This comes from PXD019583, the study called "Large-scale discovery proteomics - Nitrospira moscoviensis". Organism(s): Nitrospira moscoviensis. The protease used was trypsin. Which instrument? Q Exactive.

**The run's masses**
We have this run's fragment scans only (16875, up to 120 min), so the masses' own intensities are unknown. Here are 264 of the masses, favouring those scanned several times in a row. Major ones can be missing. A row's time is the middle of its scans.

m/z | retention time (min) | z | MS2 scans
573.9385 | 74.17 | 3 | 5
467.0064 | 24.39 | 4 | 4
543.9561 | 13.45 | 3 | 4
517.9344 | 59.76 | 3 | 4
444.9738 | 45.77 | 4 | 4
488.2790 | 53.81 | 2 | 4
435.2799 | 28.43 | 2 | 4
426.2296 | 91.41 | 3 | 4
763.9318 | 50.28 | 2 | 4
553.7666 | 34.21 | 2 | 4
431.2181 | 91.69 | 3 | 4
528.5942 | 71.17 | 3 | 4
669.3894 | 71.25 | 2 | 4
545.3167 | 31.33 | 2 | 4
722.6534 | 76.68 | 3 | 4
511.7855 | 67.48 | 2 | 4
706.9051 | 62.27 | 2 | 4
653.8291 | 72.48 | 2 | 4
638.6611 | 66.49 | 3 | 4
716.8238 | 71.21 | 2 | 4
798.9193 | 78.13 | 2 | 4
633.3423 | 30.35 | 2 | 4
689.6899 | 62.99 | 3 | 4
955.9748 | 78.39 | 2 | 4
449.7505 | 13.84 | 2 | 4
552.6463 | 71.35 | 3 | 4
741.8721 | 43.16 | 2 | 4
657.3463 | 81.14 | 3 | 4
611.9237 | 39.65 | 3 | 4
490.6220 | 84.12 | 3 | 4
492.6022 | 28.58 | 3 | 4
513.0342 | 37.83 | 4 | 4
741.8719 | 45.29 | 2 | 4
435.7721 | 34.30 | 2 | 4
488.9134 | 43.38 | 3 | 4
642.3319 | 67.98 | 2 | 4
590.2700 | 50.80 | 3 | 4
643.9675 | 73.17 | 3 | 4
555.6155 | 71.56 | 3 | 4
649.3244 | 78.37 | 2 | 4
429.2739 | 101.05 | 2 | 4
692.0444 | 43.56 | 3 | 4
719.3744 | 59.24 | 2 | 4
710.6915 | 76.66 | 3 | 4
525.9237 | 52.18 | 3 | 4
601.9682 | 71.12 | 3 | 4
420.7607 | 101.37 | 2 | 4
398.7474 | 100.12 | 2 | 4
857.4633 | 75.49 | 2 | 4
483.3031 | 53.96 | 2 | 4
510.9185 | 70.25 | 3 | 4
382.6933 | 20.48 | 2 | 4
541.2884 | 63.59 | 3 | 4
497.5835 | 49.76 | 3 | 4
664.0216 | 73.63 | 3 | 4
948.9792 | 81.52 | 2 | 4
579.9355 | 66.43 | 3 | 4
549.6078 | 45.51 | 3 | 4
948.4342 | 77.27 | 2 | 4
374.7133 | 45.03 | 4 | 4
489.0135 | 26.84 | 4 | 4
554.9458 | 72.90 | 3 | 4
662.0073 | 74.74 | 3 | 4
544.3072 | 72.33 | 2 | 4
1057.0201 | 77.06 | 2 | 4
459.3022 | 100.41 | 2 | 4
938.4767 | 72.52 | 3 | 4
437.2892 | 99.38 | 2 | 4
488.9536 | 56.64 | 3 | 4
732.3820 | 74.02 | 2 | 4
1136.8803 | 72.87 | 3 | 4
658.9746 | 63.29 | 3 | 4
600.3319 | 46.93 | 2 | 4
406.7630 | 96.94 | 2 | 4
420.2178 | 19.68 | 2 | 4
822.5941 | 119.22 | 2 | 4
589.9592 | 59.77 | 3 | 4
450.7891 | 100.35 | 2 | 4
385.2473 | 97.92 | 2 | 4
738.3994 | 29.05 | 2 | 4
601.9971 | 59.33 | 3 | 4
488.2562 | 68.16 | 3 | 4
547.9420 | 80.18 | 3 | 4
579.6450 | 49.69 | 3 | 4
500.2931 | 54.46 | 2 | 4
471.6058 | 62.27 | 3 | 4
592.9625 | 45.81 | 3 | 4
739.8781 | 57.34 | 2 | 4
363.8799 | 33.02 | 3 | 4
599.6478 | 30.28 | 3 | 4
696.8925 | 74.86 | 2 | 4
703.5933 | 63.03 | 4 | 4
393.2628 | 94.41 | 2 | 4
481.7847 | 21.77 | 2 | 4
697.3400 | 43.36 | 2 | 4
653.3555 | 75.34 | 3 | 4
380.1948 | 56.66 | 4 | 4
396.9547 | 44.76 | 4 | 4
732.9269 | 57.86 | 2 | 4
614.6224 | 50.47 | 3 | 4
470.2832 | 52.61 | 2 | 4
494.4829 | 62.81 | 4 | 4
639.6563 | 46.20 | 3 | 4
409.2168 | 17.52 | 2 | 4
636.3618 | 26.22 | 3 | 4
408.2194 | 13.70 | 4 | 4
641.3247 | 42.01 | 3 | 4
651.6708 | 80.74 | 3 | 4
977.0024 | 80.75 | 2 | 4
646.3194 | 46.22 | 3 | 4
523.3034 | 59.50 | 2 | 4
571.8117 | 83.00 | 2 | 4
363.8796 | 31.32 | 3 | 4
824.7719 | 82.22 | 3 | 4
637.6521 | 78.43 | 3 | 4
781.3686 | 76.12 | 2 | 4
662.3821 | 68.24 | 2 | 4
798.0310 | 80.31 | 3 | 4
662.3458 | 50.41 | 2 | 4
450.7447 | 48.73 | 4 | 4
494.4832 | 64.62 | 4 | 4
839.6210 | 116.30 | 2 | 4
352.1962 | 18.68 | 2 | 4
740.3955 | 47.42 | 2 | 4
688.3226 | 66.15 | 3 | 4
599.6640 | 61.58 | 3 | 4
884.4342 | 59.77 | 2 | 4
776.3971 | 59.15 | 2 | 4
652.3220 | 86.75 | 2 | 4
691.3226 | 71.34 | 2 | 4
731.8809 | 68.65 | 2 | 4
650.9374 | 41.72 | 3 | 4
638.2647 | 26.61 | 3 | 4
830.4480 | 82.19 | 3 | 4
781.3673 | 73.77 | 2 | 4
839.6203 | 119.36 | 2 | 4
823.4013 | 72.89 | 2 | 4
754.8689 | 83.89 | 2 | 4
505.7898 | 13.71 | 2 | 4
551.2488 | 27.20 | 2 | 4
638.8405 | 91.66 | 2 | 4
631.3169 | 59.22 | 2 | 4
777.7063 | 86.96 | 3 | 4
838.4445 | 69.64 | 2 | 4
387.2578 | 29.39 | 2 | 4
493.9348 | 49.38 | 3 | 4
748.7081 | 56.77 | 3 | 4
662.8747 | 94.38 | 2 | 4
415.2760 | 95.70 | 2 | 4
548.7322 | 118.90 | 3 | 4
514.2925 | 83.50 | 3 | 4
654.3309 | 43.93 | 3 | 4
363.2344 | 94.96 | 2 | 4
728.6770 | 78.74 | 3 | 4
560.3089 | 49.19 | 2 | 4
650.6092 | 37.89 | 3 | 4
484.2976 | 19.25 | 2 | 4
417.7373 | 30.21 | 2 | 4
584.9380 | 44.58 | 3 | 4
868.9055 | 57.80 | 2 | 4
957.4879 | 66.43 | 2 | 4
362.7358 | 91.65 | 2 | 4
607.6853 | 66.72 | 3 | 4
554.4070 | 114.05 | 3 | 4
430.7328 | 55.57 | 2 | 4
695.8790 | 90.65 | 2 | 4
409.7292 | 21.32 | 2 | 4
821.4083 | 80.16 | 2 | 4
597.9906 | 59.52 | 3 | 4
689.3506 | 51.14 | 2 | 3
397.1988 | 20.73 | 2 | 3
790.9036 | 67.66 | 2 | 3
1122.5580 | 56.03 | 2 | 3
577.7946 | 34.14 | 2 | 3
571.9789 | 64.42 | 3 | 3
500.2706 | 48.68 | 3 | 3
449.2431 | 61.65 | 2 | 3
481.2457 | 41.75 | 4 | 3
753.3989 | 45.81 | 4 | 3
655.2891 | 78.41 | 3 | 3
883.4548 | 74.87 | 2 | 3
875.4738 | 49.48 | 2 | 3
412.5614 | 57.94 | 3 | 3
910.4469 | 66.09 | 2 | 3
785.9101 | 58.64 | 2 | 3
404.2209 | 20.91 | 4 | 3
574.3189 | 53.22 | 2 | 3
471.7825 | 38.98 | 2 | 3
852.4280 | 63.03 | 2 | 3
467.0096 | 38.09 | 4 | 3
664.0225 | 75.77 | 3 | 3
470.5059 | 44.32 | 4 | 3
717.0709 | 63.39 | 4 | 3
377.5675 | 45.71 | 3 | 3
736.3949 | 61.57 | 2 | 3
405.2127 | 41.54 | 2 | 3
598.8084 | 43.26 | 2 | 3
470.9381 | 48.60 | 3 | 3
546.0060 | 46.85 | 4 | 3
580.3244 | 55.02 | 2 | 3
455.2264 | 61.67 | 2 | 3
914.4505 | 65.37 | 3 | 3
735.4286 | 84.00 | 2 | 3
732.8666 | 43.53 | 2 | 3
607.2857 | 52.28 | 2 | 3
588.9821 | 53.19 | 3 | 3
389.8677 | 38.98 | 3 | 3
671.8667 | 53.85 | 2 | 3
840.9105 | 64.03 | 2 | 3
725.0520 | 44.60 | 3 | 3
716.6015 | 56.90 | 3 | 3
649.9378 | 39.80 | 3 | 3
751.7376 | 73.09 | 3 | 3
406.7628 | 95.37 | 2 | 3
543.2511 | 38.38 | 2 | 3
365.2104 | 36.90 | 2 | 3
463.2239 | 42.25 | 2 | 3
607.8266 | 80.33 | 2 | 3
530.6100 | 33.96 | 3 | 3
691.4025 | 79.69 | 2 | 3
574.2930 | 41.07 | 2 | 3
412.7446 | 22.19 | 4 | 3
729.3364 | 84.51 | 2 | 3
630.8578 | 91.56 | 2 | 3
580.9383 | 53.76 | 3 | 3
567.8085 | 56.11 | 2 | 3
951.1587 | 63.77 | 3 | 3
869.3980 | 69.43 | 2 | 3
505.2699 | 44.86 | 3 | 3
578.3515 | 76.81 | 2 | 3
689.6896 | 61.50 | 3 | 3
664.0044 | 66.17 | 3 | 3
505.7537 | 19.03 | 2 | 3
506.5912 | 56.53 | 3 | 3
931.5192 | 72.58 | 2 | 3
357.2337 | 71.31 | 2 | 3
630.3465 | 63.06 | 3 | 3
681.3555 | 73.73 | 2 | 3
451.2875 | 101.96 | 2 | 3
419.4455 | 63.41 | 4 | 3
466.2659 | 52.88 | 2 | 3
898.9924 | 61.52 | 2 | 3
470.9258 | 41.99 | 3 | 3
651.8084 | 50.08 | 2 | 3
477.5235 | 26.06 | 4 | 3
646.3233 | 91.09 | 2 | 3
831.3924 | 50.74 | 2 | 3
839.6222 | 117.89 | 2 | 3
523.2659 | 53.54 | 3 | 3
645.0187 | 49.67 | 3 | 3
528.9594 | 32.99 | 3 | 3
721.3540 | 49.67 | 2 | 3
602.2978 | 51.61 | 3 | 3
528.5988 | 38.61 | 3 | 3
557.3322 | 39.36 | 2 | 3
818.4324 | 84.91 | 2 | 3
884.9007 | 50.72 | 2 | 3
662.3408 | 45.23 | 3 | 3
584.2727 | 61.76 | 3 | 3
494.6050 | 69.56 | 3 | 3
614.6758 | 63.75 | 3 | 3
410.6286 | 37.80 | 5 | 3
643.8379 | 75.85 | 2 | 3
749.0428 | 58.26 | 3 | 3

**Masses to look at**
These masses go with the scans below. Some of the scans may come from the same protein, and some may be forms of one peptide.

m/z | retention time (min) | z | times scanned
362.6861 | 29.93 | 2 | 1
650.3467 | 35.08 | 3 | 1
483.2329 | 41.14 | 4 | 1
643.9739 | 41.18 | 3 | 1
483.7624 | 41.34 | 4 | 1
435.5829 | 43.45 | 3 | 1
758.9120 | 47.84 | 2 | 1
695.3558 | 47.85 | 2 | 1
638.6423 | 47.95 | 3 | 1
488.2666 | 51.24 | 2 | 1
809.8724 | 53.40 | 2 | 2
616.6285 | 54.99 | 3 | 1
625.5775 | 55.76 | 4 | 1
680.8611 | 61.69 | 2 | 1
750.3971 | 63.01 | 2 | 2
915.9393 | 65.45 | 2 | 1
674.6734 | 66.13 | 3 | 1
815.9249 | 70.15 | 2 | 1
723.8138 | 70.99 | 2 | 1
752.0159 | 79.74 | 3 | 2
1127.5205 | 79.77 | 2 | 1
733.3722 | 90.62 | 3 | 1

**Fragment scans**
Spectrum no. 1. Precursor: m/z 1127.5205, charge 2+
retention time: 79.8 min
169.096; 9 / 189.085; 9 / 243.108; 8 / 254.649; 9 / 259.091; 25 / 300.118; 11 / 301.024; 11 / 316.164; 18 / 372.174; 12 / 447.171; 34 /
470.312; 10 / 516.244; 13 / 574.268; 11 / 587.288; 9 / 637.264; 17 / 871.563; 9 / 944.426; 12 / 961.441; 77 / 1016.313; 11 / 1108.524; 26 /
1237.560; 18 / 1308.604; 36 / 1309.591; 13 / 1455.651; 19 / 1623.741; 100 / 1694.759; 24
What it could be:
  STEEIAPAFAEFPGAVSNTC(+57.02)R (90%)
Fragment annotation: 169.096 [int(AP)]; 189.085 [b2]; 259.091 [int(EE)]; 300.118 [b3-H2O]; 316.164 [int(PAF)]; 372.174 [int(EEI)]; 447.171 [b4]; 516.244 [int(PAFAE)]; 637.264 [y5]; 944.426 [y9-NH3]; 961.441 [y9]; 1108.524 [y10]; 1237.560 [y11]; 1308.604 [y12]; 1455.651 [y13]; 1623.741 [y15]; 1694.759 [y16]

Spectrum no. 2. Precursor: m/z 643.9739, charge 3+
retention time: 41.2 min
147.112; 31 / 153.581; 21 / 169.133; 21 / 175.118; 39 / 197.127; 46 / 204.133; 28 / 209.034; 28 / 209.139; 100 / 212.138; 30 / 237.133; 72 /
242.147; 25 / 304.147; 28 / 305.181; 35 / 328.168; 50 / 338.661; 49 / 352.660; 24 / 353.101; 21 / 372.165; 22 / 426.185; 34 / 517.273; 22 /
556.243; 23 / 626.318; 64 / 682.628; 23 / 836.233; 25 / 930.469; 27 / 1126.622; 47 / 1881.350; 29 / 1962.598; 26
What it could be:
  EDSRPHELM(+15.99)LC(+57.02)LQTGK (90%)
Fragment annotation: 147.112 [y1]; 204.133 [y2]; 305.181 [y3]; 352.660 [b6-H2O 2+]; 426.185 [b7 2+]; 556.243 [b9 2+]

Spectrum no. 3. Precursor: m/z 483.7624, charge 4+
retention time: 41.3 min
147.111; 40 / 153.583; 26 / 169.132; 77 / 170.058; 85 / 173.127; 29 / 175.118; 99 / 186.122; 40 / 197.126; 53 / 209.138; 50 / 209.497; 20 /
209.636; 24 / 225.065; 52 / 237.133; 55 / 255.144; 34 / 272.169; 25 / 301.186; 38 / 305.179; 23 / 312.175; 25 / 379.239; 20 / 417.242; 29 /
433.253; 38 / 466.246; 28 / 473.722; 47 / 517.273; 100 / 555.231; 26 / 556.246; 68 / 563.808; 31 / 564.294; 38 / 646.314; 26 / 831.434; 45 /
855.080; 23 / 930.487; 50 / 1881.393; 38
What it could be:
  HVPVMIEPVVGKEPASSR (99%)
Fragment annotation: 175.118 [y1]; 209.138 [a2]; 237.133 [b2]; 433.253 [b4]; 517.273 [y5]; 563.808 [y11 2+]; 564.294 [b5]; 646.314 [y6]; 831.434 [y8]; 930.487 [y9]

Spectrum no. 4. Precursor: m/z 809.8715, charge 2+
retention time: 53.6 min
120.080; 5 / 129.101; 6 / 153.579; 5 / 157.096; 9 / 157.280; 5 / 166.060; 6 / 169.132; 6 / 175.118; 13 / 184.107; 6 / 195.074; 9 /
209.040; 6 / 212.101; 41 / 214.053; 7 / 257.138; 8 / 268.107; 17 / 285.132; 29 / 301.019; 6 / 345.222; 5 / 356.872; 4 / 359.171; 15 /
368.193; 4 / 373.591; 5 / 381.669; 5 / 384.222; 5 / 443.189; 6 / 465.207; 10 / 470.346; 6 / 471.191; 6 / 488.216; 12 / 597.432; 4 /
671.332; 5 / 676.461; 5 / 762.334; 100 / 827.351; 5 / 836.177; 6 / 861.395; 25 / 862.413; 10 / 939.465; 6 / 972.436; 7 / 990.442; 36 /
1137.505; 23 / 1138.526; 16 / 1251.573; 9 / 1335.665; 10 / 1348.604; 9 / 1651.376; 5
What it could be:
  VGNPNFEVPC(+57.02)C(+57.02)AVR (99%)
Fragment annotation: 120.080 [Imm-F]; 129.101 [a2]; 157.096 [b2]; 175.118 [y1]; 184.107 [int(NP-CO)]; 212.101 [int(NP)]; 345.222 [y3]; 359.171 [int(PNF)]; 368.193 [b4]; 465.207 [b5-NH3]; 762.334 [y6]; 861.395 [y7]; 972.436 [y8-H2O]; 990.442 [y8]; 1137.505 [y9]; 1348.604 [y11]

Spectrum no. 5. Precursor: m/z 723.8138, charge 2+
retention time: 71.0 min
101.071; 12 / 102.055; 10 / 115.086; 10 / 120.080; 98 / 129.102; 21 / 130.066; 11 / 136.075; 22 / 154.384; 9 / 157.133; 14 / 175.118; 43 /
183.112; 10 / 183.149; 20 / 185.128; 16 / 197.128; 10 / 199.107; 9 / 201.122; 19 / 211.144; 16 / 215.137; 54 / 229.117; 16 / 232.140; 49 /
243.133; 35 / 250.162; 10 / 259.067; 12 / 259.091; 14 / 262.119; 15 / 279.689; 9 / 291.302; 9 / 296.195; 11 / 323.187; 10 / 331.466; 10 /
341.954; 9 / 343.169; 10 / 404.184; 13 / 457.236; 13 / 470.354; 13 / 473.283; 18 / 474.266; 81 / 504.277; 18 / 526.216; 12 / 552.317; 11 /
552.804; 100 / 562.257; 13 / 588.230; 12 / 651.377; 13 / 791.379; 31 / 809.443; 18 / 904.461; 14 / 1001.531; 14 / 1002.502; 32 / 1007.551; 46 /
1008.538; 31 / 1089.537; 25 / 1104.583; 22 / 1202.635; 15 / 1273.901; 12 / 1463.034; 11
What it could be: none found

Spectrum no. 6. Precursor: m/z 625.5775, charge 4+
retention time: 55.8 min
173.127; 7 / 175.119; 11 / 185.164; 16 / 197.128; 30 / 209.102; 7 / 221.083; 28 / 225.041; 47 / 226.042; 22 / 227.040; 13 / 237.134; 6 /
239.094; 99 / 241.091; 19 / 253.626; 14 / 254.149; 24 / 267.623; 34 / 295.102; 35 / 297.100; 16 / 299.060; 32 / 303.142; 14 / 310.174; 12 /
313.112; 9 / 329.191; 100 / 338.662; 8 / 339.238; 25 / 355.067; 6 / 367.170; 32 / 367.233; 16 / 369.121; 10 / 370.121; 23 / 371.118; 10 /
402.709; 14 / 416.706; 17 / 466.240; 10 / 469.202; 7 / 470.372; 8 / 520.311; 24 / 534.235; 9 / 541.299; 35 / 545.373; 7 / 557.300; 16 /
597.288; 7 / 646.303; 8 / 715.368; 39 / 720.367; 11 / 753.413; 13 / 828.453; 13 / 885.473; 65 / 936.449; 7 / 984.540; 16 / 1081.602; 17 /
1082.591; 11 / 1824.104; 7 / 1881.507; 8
What it could be:
  HASTHAAGVVISEGPLTDHVPLYK (90%)
Fragment annotation: 209.102 [b2]; 267.623 [b5 2+]; 303.142 [b6 2+]; 310.174 [y2]; 338.662 [b7 2+]; 367.170 [b8 2+]; 416.706 [b9 2+]; 466.240 [b10 2+]; 520.311 [y4]; 534.235 [b5]

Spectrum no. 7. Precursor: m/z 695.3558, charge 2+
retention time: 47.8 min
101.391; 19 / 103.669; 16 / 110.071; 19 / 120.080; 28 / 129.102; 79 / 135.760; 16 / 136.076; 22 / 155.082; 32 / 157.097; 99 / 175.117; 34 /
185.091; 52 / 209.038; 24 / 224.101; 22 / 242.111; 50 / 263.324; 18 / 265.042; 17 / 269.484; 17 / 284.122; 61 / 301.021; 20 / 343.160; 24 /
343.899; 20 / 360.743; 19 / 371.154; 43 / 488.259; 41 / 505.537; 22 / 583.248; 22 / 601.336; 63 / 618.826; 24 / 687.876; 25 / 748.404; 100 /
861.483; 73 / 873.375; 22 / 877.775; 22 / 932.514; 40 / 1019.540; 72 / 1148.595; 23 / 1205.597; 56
What it could be:
  SPGESALFIQQGR (99%)
Fragment annotation: 120.080 [Imm-F]; 155.082 [int(PG)]; 157.097 [a2]; 175.117 [y1]; 185.091 [b2]; 224.101 [b3-H2O]; 242.111 [b3]; 284.122 [int(PGE)]; 343.160 [a4]; 371.154 [b4]; 488.259 [y4]; 601.336 [y5]; 748.404 [y6]; 861.483 [y7]; 932.514 [y8]; 1148.595 [y10]

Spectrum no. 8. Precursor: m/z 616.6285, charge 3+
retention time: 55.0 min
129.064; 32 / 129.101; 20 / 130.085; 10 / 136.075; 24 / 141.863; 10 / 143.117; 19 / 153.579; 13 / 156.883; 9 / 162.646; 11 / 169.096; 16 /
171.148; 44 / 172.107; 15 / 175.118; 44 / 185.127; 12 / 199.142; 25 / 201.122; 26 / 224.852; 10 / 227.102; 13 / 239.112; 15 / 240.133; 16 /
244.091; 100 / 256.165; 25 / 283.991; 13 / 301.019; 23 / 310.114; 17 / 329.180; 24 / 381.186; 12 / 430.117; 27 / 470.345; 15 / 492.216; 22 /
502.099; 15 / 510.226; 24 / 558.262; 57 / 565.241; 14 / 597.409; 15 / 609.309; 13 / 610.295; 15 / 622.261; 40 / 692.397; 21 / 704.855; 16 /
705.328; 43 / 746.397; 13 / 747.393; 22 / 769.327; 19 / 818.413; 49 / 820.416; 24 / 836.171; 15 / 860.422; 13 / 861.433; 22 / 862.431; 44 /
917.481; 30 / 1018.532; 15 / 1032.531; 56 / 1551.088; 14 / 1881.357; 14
What it could be:
  AGDIVGDHTVLFGGM(+15.99)GER picked at isotope +1 (90%)
Fragment annotation: 129.064 [b2]; 175.118 [y1]; 244.091 [b3]; 310.114 [int(GDH)]; 558.262 [y6-CH4SO]; 565.241 [y5]; 610.295 [y11 2+]; 622.261 [y6]; 705.328 [y7-CH4SO]; 769.327 [y7]; 818.413 [y8-CH4SO]; 917.481 [y9-CH4SO]; 1018.532 [y10-CH4SO]

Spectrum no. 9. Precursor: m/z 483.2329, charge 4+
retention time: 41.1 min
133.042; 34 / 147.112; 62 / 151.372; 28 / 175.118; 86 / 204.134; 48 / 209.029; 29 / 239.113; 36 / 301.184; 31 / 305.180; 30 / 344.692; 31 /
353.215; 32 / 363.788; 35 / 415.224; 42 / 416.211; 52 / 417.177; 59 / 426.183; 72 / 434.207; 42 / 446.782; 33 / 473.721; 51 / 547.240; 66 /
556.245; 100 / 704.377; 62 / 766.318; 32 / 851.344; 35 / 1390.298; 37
The same neutral mass as scan 2, in a different charge state and at about the same time. Shared peaks include that scan's b7 2+, b9 2+, y1, y2 and y3.
What it could be:
  EDSRPHELM(+15.99)LC(+57.02)LQTGK (90%)
Fragment annotation: 133.042 [Imm-C(cam)]; 147.112 [y1]; 204.134 [y2]; 305.180 [y3]; 415.224 [y4-H2O]; 416.211 [y4-NH3]; 417.177 [b7-H2O 2+]; 426.183 [b7 2+]; 473.721 [b8-H2O 2+]; 547.240 [b9-H2O 2+]; 556.245 [b9 2+]

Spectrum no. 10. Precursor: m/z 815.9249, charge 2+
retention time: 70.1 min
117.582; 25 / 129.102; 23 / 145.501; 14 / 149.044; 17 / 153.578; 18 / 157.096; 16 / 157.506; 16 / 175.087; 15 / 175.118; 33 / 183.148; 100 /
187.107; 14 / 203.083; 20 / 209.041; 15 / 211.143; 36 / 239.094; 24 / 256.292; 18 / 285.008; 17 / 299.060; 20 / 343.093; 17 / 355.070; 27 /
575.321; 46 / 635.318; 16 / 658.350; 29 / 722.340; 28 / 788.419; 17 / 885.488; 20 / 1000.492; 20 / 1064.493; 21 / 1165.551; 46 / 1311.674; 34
What it could be:
  VGVPITDNLSALM(+15.99)ER (90%)
Fragment annotation: 129.102 [a2]; 157.096 [b2]; 175.118 [y1]; 635.318 [y5]; 658.350 [y6-CH4SO]; 722.340 [y6]; 1064.493 [y9]; 1165.551 [y10]

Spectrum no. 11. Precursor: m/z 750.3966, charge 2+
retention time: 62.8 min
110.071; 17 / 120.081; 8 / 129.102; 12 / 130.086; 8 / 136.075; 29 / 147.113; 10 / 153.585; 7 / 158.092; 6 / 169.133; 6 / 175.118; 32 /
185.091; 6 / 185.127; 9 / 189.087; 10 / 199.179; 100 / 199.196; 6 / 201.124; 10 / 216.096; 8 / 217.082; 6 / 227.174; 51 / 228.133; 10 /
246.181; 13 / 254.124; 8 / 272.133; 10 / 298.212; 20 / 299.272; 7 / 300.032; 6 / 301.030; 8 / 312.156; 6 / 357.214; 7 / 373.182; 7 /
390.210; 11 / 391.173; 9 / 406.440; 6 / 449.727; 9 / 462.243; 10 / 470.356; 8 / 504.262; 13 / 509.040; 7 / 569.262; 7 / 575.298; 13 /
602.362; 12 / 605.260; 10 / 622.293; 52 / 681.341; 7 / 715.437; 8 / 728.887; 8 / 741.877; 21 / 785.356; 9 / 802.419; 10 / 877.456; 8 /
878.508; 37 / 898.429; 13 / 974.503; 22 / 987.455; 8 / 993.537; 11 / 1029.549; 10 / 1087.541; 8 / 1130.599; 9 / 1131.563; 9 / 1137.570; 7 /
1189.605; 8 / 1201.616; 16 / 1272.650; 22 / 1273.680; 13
What it could be:
  RN(-17.03)GPVDYIIVTNR (60%)
  anything else (40%)
Fragment annotation: 136.075 [Imm-Y]; 158.092 [y1-NH3]; 175.118 [y1]; 254.124 [b2]; 272.133 [y2-NH3]; 312.156 [int(PVD)]; 373.182 [y3-NH3]; 390.210 [y3]; 391.173 [b4-NH3]; 449.727 [b8 2+]; 602.362 [y5]; 605.260 [b6-NH3]; 622.293 [b6]; 715.437 [y6]; 741.877 [precursor-NH3 2+]; 785.356 [b7]; 878.508 [y7]; 898.429 [b8]; 993.537 [y8]

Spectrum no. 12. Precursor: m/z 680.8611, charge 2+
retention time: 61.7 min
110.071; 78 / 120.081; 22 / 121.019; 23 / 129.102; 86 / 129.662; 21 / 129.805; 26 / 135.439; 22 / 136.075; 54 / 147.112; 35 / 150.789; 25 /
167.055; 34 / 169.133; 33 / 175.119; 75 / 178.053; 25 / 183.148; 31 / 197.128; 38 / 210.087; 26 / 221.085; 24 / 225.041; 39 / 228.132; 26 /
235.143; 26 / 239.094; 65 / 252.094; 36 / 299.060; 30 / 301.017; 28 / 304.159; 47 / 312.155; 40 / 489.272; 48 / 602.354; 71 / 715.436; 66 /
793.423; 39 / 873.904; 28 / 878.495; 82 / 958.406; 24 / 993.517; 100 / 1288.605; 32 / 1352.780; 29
What it could be:
  NGPVDYIIVTNR (99%)
Fragment annotation: 136.075 [Imm-Y]; 175.119 [y1]; 252.094 [b3-NH3]; 489.272 [y4]; 602.354 [y5]; 715.436 [y6]; 878.495 [y7]; 993.517 [y8]

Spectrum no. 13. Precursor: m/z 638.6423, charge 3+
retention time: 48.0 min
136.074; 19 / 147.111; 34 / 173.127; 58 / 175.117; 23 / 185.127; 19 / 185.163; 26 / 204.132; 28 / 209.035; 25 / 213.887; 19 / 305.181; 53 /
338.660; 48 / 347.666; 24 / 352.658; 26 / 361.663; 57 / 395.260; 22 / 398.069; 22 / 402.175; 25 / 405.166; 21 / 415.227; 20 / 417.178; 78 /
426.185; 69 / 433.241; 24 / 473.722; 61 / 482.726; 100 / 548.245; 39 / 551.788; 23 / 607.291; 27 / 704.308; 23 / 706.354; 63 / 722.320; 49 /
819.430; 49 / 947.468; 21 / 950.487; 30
Compared with scan 2, the neutral mass is about 15.99 Da lighter. Recurring here: that scan's b7 2+, y1, y2 and y3. Shifted by that mass, divided by the ion's charge: scan 2's b9 2+ to 548.245.
What it could be:
  EDSRPHELMLC(+57.02)LQTGK (99%)
Fragment annotation: 147.111 [y1]; 204.132 [y2]; 305.181 [y3]; 352.658 [b6-H2O 2+]; 361.663 [b6 2+]; 415.227 [y4-H2O]; 417.178 [b7-H2O 2+]; 426.185 [b7 2+]; 433.241 [y4]; 473.722 [b8-H2O 2+]; 482.726 [b8 2+]; 548.245 [b9 2+]; 704.308 [b6-H2O]; 706.354 [y6]; 722.320 [b6]; 819.430 [y7]; 950.487 [y8]

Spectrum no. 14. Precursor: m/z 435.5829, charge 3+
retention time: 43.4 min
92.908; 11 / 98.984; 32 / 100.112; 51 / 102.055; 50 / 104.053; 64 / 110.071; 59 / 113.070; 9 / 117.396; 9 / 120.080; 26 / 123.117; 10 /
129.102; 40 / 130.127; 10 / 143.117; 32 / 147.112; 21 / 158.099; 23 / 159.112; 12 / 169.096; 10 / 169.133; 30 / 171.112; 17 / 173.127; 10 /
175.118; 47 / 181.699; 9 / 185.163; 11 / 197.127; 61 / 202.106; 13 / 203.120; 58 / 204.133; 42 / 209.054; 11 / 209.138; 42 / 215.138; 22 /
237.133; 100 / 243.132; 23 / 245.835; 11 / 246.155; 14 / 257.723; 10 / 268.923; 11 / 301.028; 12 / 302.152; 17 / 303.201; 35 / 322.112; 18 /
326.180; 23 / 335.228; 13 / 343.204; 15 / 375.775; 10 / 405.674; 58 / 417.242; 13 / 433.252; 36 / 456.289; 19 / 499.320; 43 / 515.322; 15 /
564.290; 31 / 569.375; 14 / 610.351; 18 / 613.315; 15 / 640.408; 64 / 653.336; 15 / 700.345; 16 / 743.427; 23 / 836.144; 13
Relative to scan 3, this peptide measures about 627.29 Da lighter. Shared peaks include scan 3's b2, b4 and b5. Moved by the same mass: that scan's y8 to 204.133 (y2 here), y9 to 303.201 (y3 here).
What it could be:
  HVPVMIEPVVGK (99%)
Fragment annotation: 102.055 [Imm-E]; 104.053 [Imm-M]; 110.071 [Imm-H]; 129.102 [y1-H2O]; 147.112 [y1]; 204.133 [y2]; 209.138 [a2]; 237.133 [b2]; 303.201 [y3]; 433.252 [b4]; 499.320 [y5]; 564.290 [b5]; 610.351 [y6-H2O]

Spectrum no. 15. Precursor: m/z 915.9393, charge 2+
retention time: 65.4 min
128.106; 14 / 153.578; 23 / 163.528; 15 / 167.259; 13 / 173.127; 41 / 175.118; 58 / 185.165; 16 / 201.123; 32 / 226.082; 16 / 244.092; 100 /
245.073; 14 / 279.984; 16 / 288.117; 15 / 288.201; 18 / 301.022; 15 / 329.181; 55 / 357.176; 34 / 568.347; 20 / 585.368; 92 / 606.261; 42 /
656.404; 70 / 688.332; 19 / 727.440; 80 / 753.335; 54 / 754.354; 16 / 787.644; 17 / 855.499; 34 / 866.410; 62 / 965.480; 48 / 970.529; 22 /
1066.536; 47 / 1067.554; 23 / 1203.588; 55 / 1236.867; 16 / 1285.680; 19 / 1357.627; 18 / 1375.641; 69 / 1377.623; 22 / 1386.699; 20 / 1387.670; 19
What it could be:
  AGDIVGDHTVLFGGMGER (99%)
Fragment annotation: 175.118 [y1]; 226.082 [b3-H2O]; 244.092 [b3]; 329.181 [a4]; 357.176 [b4]; 606.261 [y6]; 688.332 [y13 2+]; 753.335 [y7]; 866.410 [b9]; 965.480 [b10]; 1066.536 [y10]; 1203.588 [y11]; 1357.627 [y13-H2O]; 1375.641 [y13]
Apparently also in the isolation window: VTNNSSGEHGFLLTADENQAAPTVLR (3+), giving 201.123 [b2]; 288.201 [y2]; 585.368 [y5]; 656.404 [y6]; 727.440 [y7]; 855.499 [y8]

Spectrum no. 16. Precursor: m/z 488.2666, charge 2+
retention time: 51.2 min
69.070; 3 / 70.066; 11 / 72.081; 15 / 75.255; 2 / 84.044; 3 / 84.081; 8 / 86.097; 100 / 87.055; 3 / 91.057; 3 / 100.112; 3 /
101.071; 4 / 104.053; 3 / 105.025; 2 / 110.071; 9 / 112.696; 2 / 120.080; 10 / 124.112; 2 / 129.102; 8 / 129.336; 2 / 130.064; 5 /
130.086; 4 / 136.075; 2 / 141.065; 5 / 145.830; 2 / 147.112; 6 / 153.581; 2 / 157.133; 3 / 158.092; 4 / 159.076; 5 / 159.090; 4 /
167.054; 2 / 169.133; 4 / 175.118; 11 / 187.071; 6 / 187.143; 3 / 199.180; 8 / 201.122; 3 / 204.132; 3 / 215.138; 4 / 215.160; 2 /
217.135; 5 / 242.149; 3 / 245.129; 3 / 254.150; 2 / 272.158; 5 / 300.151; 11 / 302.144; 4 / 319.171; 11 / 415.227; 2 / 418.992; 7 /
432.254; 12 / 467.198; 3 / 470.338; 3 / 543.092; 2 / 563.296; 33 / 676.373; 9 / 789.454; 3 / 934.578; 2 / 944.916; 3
What it could be:
  ADLIMLGSR (99%)
Fragment annotation: 86.097 [Imm-L/I]; 104.053 [Imm-M]; 158.092 [y1-NH3]; 159.076 [a2]; 175.118 [y1]; 187.071 [b2]; 245.129 [y2-NH3]; 272.158 [a3]; 300.151 [b3]; 302.144 [y3-NH3]; 319.171 [y3]; 415.227 [y4-NH3]; 432.254 [y4]; 563.296 [y5]; 676.373 [y6]; 789.454 [y7]

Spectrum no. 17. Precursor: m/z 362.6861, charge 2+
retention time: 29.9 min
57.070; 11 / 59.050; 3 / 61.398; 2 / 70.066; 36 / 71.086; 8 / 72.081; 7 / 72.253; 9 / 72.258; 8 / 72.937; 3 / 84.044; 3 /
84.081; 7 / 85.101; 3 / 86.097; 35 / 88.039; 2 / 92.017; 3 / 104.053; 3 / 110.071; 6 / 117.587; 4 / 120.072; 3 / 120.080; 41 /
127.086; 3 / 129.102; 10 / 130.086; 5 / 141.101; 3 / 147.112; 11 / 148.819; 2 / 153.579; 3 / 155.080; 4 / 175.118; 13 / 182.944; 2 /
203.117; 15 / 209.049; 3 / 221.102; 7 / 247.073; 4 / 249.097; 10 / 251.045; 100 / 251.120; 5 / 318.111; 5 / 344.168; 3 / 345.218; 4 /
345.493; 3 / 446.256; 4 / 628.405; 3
What it could be: none found

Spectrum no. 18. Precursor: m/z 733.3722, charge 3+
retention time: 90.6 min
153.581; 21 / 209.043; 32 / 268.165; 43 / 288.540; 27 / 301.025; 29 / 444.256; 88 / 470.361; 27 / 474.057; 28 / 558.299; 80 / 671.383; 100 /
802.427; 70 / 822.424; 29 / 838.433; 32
What it could be:
  GATESPGILQVDDLMLNPATR (60%)
  anything else (40%)
Fragment annotation: 268.165 [int(PGI)]; 444.256 [y4]; 558.299 [y5]; 671.383 [y6]; 802.427 [y7]

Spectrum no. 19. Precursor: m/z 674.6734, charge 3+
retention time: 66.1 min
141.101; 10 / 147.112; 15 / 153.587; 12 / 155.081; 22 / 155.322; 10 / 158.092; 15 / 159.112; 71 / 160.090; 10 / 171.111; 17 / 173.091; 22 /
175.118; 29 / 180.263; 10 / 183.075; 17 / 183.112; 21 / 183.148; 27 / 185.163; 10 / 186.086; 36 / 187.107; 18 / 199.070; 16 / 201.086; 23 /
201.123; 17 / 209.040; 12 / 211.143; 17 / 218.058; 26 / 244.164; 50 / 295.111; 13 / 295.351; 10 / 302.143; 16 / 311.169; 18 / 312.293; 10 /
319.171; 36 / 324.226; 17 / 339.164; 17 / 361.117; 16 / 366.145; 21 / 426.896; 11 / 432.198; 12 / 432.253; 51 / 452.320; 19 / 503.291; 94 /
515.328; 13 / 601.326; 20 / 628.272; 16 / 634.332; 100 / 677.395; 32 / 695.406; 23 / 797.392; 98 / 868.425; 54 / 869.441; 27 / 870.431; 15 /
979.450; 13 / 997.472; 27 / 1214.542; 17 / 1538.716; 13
What it could be:
  EAGVKPIIGC(+57.02)EAYMALGSR (99%)
Fragment annotation: 158.092 [y1-NH3]; 160.090 [y3 2+]; 171.111 [int(IG)]; 173.091 [a2]; 175.118 [y1]; 183.075 [b2-H2O]; 183.148 [int(PI-CO)]; 201.086 [b2]; 211.143 [int(PI)]; 218.058 [int(GC(+57.02))]; 295.111 [int(YM)]; 302.143 [y3-NH3]; 319.171 [y3]; 324.226 [int(PII)]; 339.164 [b4-H2O]; 361.117 [int(C(+57.02)EA)]; 366.145 [int(AYM)]; 432.253 [y4]; 452.320 [int(KPII)]; 503.291 [y5]; 634.332 [y6]; 677.395 [b7-H2O]; 695.406 [b7]; 797.392 [y7]; 868.425 [y8]; 997.472 [y9]

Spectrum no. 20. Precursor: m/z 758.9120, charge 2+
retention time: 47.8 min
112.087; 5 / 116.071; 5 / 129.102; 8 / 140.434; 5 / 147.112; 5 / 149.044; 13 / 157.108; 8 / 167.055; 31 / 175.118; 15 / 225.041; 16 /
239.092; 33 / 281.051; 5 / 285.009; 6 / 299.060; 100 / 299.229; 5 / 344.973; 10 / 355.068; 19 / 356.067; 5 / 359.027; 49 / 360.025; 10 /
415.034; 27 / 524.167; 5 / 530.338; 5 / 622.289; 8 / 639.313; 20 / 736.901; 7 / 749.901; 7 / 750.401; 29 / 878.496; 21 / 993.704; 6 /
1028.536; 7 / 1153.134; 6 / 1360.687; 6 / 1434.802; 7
What it could be:
  RNGPVDYIIVTNR (90%)
Fragment annotation: 112.087 [Imm-R-NH3]; 157.108 [y1-H2O]; 175.118 [y1]; 622.289 [b6-NH3]; 639.313 [b6]; 749.901 [precursor-H2O 2+]; 750.401 [precursor-NH3 2+]; 878.496 [y7]; 1028.536 [b9]

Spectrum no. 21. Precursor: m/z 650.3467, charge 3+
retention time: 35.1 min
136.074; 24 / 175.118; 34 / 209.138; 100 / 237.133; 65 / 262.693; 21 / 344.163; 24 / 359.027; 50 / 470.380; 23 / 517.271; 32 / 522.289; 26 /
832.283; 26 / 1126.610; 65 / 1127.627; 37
What it could be:
  HVPVM(+15.99)IEPVVGKEPASSR picked at isotope +1 (60%)
  anything else (40%)
Fragment annotation: 175.118 [y1]; 209.138 [a2]; 237.133 [b2]; 344.163 [int(PVM(+15.99))]; 517.271 [y5]; 1126.610 [y11]

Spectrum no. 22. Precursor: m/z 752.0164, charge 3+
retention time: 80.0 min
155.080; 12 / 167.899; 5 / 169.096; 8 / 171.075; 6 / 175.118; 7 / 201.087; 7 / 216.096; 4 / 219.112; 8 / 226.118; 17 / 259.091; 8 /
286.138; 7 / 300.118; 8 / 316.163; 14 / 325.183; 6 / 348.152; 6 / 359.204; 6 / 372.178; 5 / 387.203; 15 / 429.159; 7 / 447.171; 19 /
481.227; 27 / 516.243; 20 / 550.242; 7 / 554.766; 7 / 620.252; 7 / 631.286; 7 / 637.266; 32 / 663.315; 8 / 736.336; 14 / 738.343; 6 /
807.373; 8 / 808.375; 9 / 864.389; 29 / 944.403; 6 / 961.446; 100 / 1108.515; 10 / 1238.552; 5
The same neutral mass as scan 1, in a different charge state and at about the same time. The peaks in common include scan 1's b4, y5, y9 and y10.
What it could be:
  STEEIAPAFAEFPGAVSNTC(+57.02)R (99%)
Fragment annotation: 155.080 [int(PG)]; 169.096 [int(AP)]; 171.075 [b2-H2O]; 175.118 [y1]; 201.087 [int(AE)]; 216.096 [int(NT)]; 219.112 [int(AF)]; 226.118 [int(PGA)]; 259.091 [int(EE)]; 300.118 [b3-H2O]; 316.163 [int(PAF)]; 325.183 [int(PGAV)]; 348.152 [int(FAE)]; 387.203 [int(APAF)]; 429.159 [b4-H2O]; 447.171 [b4]; 481.227 [y9 2+]; 516.243 [int(PAFAE)]; 550.242 [y4]; 554.766 [y10 2+]; 620.252 [y5-NH3]; 631.286 [b6]; 637.266 [y5]; 736.336 [y6]; 807.373 [y7]; 864.389 [y8]; 961.446 [y9]; 1108.515 [y10]

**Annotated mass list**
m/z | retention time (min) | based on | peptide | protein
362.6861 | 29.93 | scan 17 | unknown | -
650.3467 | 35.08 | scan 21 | HVPVM(+15.99)IEPVVGKEPASSR picked at isotope +1 (uncertain) | ABC-type transport system periplasmic binding protein (A0A0K2GAE3), if the peptide is right
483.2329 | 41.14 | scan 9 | EDSRPHELM(+15.99)LC(+57.02)LQTGK | dnaE
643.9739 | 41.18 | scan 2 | EDSRPHELM(+15.99)LC(+57.02)LQTGK | dnaE
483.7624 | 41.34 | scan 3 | HVPVMIEPVVGKEPASSR | ABC-type transport system periplasmic binding protein (A0A0K2GAE3)
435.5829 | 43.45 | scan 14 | HVPVMIEPVVGK | ABC-type transport system periplasmic binding protein (A0A0K2GAE3)
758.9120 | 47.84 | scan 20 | RNGPVDYIIVTNR | Metallo-beta-lactamase domain-containing protein (A0A0K2GAX6)
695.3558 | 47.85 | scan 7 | SPGESALFIQQGR | Metallo-beta-lactamase domain-containing protein (A0A0K2GAX6)
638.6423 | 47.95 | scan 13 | EDSRPHELMLC(+57.02)LQTGK | dnaE
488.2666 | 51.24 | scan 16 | ADLIMLGSR | Putative Universal stress protein (A0A0K2GH07)
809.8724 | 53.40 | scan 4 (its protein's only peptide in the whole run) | VGNPNFEVPC(+57.02)C(+57.02)AVR | Putative Rieske-type ferredoxin (A0A0K2GC21) (rests on one peptide)
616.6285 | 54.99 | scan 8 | AGDIVGDHTVLFGGM(+15.99)GER picked at isotope +1 | dapB
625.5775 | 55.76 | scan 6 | HASTHAAGVVISEGPLTDHVPLYK | dnaE
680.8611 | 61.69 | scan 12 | NGPVDYIIVTNR | Metallo-beta-lactamase domain-containing protein (A0A0K2GAX6)
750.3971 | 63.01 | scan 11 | RN(-17.03)GPVDYIIVTNR (uncertain) | Metallo-beta-lactamase domain-containing protein (A0A0K2GAX6), if the peptide is right
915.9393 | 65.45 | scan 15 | AGDIVGDHTVLFGGMGER | dapB
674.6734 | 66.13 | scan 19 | EAGVKPIIGC(+57.02)EAYMALGSR | dnaE
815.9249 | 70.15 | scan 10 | VGVPITDNLSALM(+15.99)ER | dapB
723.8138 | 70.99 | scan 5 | unknown | -
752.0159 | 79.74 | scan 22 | STEEIAPAFAEFPGAVSNTC(+57.02)R | dnaE
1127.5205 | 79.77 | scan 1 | STEEIAPAFAEFPGAVSNTC(+57.02)R | dnaE
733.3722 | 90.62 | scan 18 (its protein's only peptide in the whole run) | GATESPGILQVDDLMLNPATR (uncertain) | cusR, if the peptide is right (rests on one peptide)

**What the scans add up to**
- Scans 1, 2, 6, 9, 13, 19 and 22: 4 peptides of DNA polymerase III subunit alpha (dnaE, A0A0K2GC83). These scans cover residues 58-76, 216-231, 250-270 and 511-534 of its 1153 residues.
- Scans 3 and 14: 2 peptides of ABC-type transport system periplasmic binding protein (NITMOv2_1427, A0A0K2GAE3). These scans cover residues 38-55 of its 312 residues. Scan 21 may belong here too.
- Scans 7, 12 and 20: 3 peptides of Metallo-beta-lactamase domain-containing protein (NITMOv2_1319, A0A0K2GAX6). These scans cover residues 51-63 and 118-130 of its 198 residues. Scan 11 may belong here too.
- Scans 8, 10 and 15: 2 peptides of 4-hydroxy-tetrahydrodipicolinate reductase (dapB, A0A0K2G7A9). These scans cover residues 54-68 and 209-226 of its 267 residues.